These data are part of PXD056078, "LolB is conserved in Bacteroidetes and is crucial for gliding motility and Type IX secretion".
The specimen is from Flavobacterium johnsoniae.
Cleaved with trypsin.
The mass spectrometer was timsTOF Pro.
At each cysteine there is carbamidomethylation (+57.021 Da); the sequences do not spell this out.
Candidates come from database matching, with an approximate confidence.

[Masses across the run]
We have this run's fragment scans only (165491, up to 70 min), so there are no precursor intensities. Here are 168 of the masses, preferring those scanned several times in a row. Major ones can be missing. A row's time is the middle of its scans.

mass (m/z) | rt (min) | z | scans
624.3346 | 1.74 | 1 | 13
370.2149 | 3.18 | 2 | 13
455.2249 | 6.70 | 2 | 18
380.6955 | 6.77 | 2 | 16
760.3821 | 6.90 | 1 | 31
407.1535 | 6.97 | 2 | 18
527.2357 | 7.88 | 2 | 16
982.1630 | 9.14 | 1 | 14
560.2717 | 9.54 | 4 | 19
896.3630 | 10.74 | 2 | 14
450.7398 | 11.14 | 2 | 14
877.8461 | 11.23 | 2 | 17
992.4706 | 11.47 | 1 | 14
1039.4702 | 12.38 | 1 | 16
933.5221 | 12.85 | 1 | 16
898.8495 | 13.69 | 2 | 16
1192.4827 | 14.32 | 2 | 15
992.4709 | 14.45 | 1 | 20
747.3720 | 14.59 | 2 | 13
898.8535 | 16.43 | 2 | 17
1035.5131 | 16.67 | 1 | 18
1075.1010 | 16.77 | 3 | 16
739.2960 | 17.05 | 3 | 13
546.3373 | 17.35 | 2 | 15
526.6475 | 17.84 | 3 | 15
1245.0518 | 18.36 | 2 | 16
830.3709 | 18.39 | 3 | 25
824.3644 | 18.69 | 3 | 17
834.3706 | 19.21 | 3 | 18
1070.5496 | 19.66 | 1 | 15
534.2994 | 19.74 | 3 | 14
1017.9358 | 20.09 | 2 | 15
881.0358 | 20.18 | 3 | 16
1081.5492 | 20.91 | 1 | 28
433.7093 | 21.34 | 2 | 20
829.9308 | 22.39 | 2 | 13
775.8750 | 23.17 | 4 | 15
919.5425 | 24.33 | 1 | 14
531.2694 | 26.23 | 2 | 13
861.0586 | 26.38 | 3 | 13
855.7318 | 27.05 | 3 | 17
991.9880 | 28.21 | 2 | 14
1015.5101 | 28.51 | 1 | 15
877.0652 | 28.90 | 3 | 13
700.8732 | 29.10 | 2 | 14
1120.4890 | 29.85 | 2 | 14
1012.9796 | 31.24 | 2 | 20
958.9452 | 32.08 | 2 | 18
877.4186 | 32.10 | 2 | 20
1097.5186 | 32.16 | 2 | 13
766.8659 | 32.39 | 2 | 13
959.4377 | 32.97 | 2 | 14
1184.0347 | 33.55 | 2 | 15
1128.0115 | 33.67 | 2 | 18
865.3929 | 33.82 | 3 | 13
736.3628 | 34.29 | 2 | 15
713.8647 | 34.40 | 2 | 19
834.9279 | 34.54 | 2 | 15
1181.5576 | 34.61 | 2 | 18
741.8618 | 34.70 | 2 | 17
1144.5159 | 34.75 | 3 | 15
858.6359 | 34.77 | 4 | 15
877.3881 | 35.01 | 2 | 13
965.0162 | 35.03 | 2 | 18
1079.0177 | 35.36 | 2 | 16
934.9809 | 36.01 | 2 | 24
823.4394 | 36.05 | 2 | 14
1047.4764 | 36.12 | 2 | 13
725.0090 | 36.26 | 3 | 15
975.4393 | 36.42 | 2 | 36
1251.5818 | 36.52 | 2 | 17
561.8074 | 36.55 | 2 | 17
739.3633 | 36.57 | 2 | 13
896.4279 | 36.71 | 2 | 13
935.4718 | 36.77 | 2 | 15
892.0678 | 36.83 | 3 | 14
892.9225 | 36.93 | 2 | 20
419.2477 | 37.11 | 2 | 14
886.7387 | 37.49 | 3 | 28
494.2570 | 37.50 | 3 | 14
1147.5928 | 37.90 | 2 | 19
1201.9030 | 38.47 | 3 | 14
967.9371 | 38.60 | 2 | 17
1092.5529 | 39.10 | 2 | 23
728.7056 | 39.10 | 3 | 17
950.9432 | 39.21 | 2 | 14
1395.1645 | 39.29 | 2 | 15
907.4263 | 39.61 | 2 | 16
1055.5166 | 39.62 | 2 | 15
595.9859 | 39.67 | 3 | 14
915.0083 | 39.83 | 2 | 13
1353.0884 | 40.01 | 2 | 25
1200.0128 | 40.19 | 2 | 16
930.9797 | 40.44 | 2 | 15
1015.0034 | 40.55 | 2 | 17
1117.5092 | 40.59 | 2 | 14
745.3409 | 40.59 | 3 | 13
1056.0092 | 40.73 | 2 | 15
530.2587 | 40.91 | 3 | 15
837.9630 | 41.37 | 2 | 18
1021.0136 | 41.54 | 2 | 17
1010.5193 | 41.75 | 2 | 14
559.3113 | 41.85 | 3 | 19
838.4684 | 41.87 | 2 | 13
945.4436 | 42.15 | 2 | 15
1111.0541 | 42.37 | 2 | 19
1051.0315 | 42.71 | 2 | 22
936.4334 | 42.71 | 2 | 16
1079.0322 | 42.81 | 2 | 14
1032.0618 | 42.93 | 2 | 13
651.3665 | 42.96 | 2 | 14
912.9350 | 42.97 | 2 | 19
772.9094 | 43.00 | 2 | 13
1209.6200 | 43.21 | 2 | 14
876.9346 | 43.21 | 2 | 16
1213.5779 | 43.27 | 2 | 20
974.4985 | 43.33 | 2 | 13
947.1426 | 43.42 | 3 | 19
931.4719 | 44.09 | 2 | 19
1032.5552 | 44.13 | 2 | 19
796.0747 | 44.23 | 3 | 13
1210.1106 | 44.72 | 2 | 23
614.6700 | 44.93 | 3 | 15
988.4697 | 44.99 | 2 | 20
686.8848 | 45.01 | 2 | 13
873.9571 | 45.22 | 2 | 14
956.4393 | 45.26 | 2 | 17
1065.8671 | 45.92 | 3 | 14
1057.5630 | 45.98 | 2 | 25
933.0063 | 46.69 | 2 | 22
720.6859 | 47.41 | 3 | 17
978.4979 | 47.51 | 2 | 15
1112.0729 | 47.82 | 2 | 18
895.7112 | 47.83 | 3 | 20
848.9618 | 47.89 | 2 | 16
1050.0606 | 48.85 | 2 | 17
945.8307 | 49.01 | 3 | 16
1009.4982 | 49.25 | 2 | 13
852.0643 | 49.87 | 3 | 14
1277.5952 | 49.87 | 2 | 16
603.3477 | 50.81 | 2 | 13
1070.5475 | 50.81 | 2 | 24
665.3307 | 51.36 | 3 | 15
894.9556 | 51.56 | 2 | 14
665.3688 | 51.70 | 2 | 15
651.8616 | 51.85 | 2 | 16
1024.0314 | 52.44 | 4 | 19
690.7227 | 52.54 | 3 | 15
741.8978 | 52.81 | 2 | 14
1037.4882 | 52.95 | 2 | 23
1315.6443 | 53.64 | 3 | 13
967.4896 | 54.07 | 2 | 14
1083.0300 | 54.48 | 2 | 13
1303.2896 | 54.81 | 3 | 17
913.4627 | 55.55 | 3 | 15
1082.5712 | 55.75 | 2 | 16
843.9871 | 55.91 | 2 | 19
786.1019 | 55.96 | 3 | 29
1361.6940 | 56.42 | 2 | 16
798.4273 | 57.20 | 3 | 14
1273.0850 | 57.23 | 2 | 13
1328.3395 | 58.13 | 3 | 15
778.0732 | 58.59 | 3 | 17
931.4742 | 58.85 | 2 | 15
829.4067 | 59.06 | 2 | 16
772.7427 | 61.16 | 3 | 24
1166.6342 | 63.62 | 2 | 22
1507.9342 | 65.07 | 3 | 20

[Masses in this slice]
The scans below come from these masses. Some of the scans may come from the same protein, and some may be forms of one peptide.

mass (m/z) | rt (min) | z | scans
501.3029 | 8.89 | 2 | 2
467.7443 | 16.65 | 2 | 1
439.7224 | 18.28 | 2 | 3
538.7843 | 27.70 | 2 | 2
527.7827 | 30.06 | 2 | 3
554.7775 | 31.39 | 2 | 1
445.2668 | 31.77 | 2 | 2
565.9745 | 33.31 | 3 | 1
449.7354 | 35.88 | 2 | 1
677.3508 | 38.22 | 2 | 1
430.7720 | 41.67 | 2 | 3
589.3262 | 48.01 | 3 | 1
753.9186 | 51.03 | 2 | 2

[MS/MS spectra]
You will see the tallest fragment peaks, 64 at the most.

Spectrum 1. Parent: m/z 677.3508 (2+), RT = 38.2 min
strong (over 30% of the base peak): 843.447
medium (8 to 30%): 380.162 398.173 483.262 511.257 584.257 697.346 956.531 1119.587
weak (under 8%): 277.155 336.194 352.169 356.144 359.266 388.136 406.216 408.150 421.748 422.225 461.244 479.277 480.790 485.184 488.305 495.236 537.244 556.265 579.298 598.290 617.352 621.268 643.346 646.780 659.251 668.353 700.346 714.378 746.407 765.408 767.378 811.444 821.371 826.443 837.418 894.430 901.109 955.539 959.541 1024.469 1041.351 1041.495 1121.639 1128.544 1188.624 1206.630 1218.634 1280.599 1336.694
Candidates:
- FSYIPEEEVIK, 99%
Protein: ABC-type multidrug transport system, ATPase and permease component (SAMN05444388_102198, A0A1M5IPG6)
Assignments:
m/z 277.155: internal YI
m/z 356.144: internal PEE
m/z 359.266: y3
m/z 380.162: b3-H2O
m/z 388.136: internal EEE
m/z 398.173: b3
m/z 422.225: y7++
m/z 461.244: internal SYIP
m/z 483.262: a4
m/z 488.305: y4
m/z 511.257: b4
m/z 584.257: internal PEEEV
m/z 617.352: y5
m/z 668.353: precursor-H2O++
m/z 697.346: internal PEEEVI
m/z 843.447: y7
m/z 956.531: y8
m/z 1119.587: y9
m/z 1188.624: y10-H2O
m/z 1206.630: y10

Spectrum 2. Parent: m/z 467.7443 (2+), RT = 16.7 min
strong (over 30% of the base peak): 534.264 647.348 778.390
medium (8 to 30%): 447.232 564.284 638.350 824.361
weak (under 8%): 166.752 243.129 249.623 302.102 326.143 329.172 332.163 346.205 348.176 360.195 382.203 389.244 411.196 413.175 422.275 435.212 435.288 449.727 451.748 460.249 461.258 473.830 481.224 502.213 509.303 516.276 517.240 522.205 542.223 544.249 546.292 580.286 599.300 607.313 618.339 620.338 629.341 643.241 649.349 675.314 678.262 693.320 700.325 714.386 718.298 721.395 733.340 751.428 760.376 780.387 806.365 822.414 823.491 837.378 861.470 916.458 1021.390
Candidates:
- GVMLSSGQR, 99%
Protein: ABC-type multidrug transport system, ATPase and permease component (SAMN05444388_102198, A0A1M5IPG6)
Assignments:
m/z 332.163: internal MLS
m/z 447.232: y4
m/z 517.240: y5-NH3
m/z 534.264: y5
m/z 629.341: y6-H2O
m/z 647.348: y6
m/z 778.390: y7

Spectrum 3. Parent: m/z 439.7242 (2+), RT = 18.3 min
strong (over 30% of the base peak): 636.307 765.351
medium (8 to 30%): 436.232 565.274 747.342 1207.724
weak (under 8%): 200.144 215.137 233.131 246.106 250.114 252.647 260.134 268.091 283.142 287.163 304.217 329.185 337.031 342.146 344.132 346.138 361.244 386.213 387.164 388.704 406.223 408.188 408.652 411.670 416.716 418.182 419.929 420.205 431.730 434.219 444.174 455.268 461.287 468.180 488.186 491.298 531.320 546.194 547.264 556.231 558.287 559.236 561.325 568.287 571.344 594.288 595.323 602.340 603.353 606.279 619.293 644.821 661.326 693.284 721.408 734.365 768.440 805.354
Candidates:
- IEAENFR, 95%
Protein: ABC-type multidrug transport system, ATPase and permease component (SAMN05444388_102198, A0A1M5IPG6)
Assignments:
m/z 215.137: a2
m/z 283.142: y4++
m/z 436.232: y3
m/z 444.174: internal EAEN
m/z 547.264: y4-H2O
m/z 565.274: y4
m/z 619.293: y5-NH3
m/z 636.307: y5
m/z 747.342: y6-H2O
m/z 765.351: y6

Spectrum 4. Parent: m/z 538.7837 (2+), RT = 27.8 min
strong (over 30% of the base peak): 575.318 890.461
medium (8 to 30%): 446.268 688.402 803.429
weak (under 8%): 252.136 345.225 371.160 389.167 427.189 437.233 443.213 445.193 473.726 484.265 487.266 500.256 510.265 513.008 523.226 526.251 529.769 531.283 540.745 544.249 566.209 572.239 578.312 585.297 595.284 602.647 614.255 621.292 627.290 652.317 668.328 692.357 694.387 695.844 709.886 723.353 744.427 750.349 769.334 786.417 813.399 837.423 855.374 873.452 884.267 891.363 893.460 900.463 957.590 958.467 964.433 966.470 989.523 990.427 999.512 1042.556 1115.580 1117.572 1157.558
Candidates:
- SVSDIESIAR, 99%
Protein: ABC-type multidrug transport system, ATPase and permease component (SAMN05444388_102198, A0A1M5IPG6)
Assignments:
m/z 371.160: b4-H2O
m/z 389.167: b4
m/z 445.193: internal SDIE
m/z 446.268: y4
m/z 575.318: y5
m/z 688.402: y6
m/z 803.429: y7
m/z 813.399: b8-H2O
m/z 890.461: y8
m/z 989.523: y9

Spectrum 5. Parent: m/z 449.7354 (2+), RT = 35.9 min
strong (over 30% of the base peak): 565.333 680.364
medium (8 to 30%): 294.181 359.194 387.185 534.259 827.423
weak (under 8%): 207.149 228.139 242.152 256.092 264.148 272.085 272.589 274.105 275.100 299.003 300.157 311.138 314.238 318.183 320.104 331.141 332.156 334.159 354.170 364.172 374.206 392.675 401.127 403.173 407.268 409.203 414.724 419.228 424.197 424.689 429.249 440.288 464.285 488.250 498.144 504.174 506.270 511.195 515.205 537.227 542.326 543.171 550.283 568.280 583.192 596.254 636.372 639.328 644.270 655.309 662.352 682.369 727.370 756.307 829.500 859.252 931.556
Candidates:
- AFDTGLFK, 99%
Protein: ABC-type multidrug transport system, ATPase and permease component (SAMN05444388_102198, A0A1M5IPG6)
Assignments:
m/z 256.092: internal DTG-H2O
m/z 274.105: internal DTG
m/z 294.181: y2
m/z 318.183: internal GLF
m/z 387.185: internal DTGL
m/z 407.268: y3
m/z 419.228: internal TGLF
m/z 464.285: y4
m/z 565.333: y5
m/z 662.352: y6-H2O
m/z 680.364: y6
m/z 827.423: y7

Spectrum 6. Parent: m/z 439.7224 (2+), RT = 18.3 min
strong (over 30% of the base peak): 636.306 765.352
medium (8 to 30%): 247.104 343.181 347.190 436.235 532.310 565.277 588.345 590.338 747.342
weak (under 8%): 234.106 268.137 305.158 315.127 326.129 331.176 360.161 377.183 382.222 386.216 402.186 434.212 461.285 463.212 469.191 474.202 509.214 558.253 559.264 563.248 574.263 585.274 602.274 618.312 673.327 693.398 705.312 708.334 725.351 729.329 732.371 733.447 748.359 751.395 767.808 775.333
The same precursor as scan 3 and at about the same time. Recurring here: that scan's y3, y4, y5 and y6.
Candidates:
- IEAENFR, 98%
Protein: ABC-type multidrug transport system, ATPase and permease component (SAMN05444388_102198, A0A1M5IPG6)
Assignments:
m/z 305.158: y2-NH3
m/z 436.235: y3
m/z 565.277: y4
m/z 636.306: y5
m/z 747.342: y6-H2O
m/z 765.352: y6

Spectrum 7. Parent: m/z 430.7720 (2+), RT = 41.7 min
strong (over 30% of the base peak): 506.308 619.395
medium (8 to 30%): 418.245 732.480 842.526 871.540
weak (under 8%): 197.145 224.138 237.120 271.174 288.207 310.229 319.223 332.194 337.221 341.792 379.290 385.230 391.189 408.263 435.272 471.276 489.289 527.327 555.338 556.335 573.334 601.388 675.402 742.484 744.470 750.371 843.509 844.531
Candidates:
- QLIAFLR, 99%
Protein: ABC-type multidrug transport system, ATPase and permease component (SAMN05444388_102198, A0A1M5IPG6)
Assignments:
m/z 224.138: b2-H2O
m/z 271.174: y2-NH3
m/z 288.207: y2
m/z 337.221: b3-H2O
m/z 408.263: b4-H2O
m/z 418.245: y3-NH3
m/z 435.272: y3
m/z 489.289: y4-NH3
m/z 506.308: y4
m/z 555.338: b5-H2O
m/z 573.334: b5
m/z 619.395: y5
m/z 732.480: y6

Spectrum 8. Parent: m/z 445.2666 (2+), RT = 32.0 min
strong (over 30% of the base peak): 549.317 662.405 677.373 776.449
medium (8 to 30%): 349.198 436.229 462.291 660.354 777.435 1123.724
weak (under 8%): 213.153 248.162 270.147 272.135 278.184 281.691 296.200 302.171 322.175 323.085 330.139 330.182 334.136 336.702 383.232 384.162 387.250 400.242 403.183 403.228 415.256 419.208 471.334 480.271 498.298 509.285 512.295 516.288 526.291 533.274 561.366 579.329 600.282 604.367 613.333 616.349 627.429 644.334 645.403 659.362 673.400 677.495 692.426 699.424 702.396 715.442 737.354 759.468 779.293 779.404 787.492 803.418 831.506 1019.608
Candidates:
- IVQLFNR, 90%
Protein: ABC-type multidrug transport system, ATPase and permease component (SAMN05444388_102198, A0A1M5IPG6)
Assignments:
m/z 272.135: y2-NH3
m/z 419.208: y3-NH3
m/z 436.229: y3
m/z 549.317: y4
m/z 660.354: y5-NH3
m/z 677.373: y5
m/z 776.449: y6

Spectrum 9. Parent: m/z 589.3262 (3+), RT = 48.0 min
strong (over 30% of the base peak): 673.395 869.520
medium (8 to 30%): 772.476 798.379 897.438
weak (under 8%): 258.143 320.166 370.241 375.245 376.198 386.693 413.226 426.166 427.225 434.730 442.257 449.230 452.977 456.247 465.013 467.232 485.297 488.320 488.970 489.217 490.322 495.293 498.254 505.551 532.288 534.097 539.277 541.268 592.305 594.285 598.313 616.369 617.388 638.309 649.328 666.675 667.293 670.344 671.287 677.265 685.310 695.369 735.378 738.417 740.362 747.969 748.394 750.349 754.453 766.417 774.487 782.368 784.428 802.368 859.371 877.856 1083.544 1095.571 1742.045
Candidates:
- MKYFDLVPVGQLVTR, 99%
Protein: ABC-type multidrug transport system, ATPase and permease component (SAMN05444388_102198, A0A1M5IPG6)
Assignments:
m/z 426.166: internal YFD
m/z 449.230: b7++
m/z 488.320: y4
m/z 495.293: internal PVGQL
m/z 616.369: y5
m/z 667.293: b5-H2O
m/z 673.395: y6
m/z 685.310: b5
m/z 754.453: y7-H2O
m/z 772.476: y7
m/z 798.379: b6
m/z 869.520: y8
m/z 897.438: b7

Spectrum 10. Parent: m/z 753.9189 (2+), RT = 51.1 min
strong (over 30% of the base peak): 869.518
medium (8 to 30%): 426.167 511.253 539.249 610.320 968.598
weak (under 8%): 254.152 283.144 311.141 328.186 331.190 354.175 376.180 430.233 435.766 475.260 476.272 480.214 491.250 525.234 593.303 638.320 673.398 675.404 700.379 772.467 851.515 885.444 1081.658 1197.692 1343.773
Relative to scan 9, the neutral mass is about 259.13 Da lighter. Recurring here: that scan's y6, y7 and y8. Moved by the same mass: scan 9's b5 to 426.167 (b3 here), b6 to 539.249 (b4 here), b7 to 638.320 (b5 here).
Candidates:
- YFDLVPVGQLVTR, 99%
Protein: ABC-type multidrug transport system, ATPase and permease component (SAMN05444388_102198, A0A1M5IPG6)
Assignments:
m/z 254.152: internal PVG
m/z 283.144: a2
m/z 311.141: b2
m/z 328.186: internal DLV
m/z 426.167: b3
m/z 511.253: a4
m/z 539.249: b4
m/z 610.320: a5
m/z 638.320: b5
m/z 673.398: y6
m/z 772.467: y7
m/z 851.515: y8-H2O
m/z 869.518: y8
m/z 968.598: y9
m/z 1081.658: y10
m/z 1343.773: y12

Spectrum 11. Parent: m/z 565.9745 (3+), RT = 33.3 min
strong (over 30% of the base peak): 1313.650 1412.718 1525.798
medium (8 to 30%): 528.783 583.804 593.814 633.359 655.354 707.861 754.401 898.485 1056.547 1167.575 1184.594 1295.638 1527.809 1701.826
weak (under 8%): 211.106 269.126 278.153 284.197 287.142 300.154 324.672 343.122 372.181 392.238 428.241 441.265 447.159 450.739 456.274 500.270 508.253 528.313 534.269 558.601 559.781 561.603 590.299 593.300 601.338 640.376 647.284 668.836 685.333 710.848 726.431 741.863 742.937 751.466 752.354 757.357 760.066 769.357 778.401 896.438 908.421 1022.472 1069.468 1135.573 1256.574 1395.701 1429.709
Candidates:
- GLIVEQGTHQELLMK, 99%
Protein: ABC-type multidrug transport system, ATPase and permease component (SAMN05444388_102198, A0A1M5IPG6)
Assignments:
m/z 278.153: y2
m/z 284.197: b3
m/z 500.270: y8++
m/z 508.253: internal HQEL
m/z 528.783: y9++
m/z 583.804: y10-H2O++
m/z 633.359: y5
m/z 640.376: b6
m/z 754.401: y13-H2O++
m/z 898.485: y7
m/z 1056.547: y9
m/z 1167.575: y10-NH3
m/z 1184.594: y10
m/z 1295.638: y11-H2O
m/z 1313.650: y11
m/z 1395.701: y12-NH3
m/z 1412.718: y12
m/z 1525.798: y13

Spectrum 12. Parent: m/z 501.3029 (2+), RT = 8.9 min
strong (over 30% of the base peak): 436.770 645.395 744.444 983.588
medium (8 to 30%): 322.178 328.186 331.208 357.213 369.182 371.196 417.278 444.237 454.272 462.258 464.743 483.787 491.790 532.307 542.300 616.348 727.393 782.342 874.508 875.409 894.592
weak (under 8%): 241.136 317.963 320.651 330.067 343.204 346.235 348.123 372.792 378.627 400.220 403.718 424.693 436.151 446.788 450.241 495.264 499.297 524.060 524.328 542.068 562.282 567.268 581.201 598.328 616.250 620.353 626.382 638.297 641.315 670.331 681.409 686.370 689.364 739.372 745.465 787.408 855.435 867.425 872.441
Candidates:
- EKVLDAAKK, 50%
Protein: ABC-type multidrug transport system, ATPase and permease component (SAMN05444388_102198, A0A1M5IPG6), if the peptide is right
Assignments:
m/z 357.213: b3
m/z 417.278: y4
m/z 532.307: y5
m/z 645.395: y6
m/z 727.393: b7

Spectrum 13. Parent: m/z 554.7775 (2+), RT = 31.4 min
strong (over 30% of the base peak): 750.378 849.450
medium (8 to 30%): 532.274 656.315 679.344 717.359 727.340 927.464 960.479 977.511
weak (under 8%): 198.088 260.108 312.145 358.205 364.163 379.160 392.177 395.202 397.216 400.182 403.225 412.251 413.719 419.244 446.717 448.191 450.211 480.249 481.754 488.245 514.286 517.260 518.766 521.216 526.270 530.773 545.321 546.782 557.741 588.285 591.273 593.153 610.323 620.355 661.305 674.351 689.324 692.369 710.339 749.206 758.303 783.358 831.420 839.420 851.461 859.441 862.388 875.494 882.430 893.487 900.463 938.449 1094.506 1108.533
Candidates:
- MQVAFEEVR, 99%
Protein: ABC-type multidrug transport system, ATPase and permease component (SAMN05444388_102198, A0A1M5IPG6)
Assignments:
m/z 260.108: b2
m/z 480.249: y8-H2O++
m/z 532.274: y4
m/z 679.344: y5
m/z 750.378: y6
m/z 849.450: y7
m/z 960.479: y8-NH3
m/z 977.511: y8

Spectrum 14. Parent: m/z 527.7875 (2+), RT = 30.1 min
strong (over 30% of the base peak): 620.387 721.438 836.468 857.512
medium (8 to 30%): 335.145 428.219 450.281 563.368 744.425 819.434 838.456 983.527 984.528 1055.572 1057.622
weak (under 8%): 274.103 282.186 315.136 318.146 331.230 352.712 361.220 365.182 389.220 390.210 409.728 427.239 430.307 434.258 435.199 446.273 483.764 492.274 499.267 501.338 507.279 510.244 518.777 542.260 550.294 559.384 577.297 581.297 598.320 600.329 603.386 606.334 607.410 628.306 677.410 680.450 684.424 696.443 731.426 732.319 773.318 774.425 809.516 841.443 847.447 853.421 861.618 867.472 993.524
Relative to scan 5, the neutral mass is about 156.10 Da heavier. Moved by the same mass: that scan's y2 to 450.281 (y3 here), y3 to 563.368 (y4 here), y4 to 620.387 (y5 here), y5 to 721.438 (y6 here), y6 to 836.468 (y7 here).
Candidates:
- AFDTGLFKR, 99%
Protein: ABC-type multidrug transport system, ATPase and permease component (SAMN05444388_102198, A0A1M5IPG6)
Assignments:
m/z 274.103: internal DTG
m/z 282.186: y4++
m/z 352.712: y6-NH3++
m/z 361.220: y6++
m/z 409.728: y7-H2O++
m/z 446.273: internal GLFK
m/z 450.281: y3
m/z 483.764: y8-NH3++
m/z 492.274: y8++
m/z 518.777: precursor-H2O++
m/z 563.368: y4
m/z 620.387: y5
m/z 721.438: y6
m/z 819.434: y7-NH3
m/z 836.468: y7
m/z 983.527: y8

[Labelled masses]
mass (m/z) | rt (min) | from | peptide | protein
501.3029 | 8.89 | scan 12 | EKVLDAAKK (only a guess) | ABC-type multidrug transport system, ATPase and permease component (A0A1M5IPG6), if the peptide is right
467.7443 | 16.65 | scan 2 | GVMLSSGQR | ABC-type multidrug transport system, ATPase and permease component (A0A1M5IPG6)
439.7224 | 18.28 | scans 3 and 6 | IEAENFR | ABC-type multidrug transport system, ATPase and permease component (A0A1M5IPG6)
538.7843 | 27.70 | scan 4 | SVSDIESIAR | ABC-type multidrug transport system, ATPase and permease component (A0A1M5IPG6)
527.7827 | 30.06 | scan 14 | AFDTGLFKR | ABC-type multidrug transport system, ATPase and permease component (A0A1M5IPG6)
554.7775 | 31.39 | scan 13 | MQVAFEEVR | ABC-type multidrug transport system, ATPase and permease component (A0A1M5IPG6)
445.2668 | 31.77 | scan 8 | IVQLFNR | ABC-type multidrug transport system, ATPase and permease component (A0A1M5IPG6)
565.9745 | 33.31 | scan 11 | GLIVEQGTHQELLMK | ABC-type multidrug transport system, ATPase and permease component (A0A1M5IPG6)
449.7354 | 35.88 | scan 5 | AFDTGLFK | ABC-type multidrug transport system, ATPase and permease component (A0A1M5IPG6)
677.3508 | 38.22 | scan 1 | FSYIPEEEVIK | ABC-type multidrug transport system, ATPase and permease component (A0A1M5IPG6)
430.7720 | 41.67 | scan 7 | QLIAFLR | ABC-type multidrug transport system, ATPase and permease component (A0A1M5IPG6)
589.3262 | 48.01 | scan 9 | MKYFDLVPVGQLVTR | ABC-type multidrug transport system, ATPase and permease component (A0A1M5IPG6)
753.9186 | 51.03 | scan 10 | YFDLVPVGQLVTR | ABC-type multidrug transport system, ATPase and permease component (A0A1M5IPG6)

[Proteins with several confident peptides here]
- Scans 1, 2, 3, 4, 5, 6, 7, 8, 9, 10, 11, 13 and 14: 12 peptides of ABC-type multidrug transport system, ATPase and permease component (SAMN05444388_102198, A0A1M5IPG6). These scans cover residues 5-13, 111-135, 187-195, 214-220, 223-229, 350-360, 477-492 and 553-567 of its 584 residues. Scan 12 may belong here too.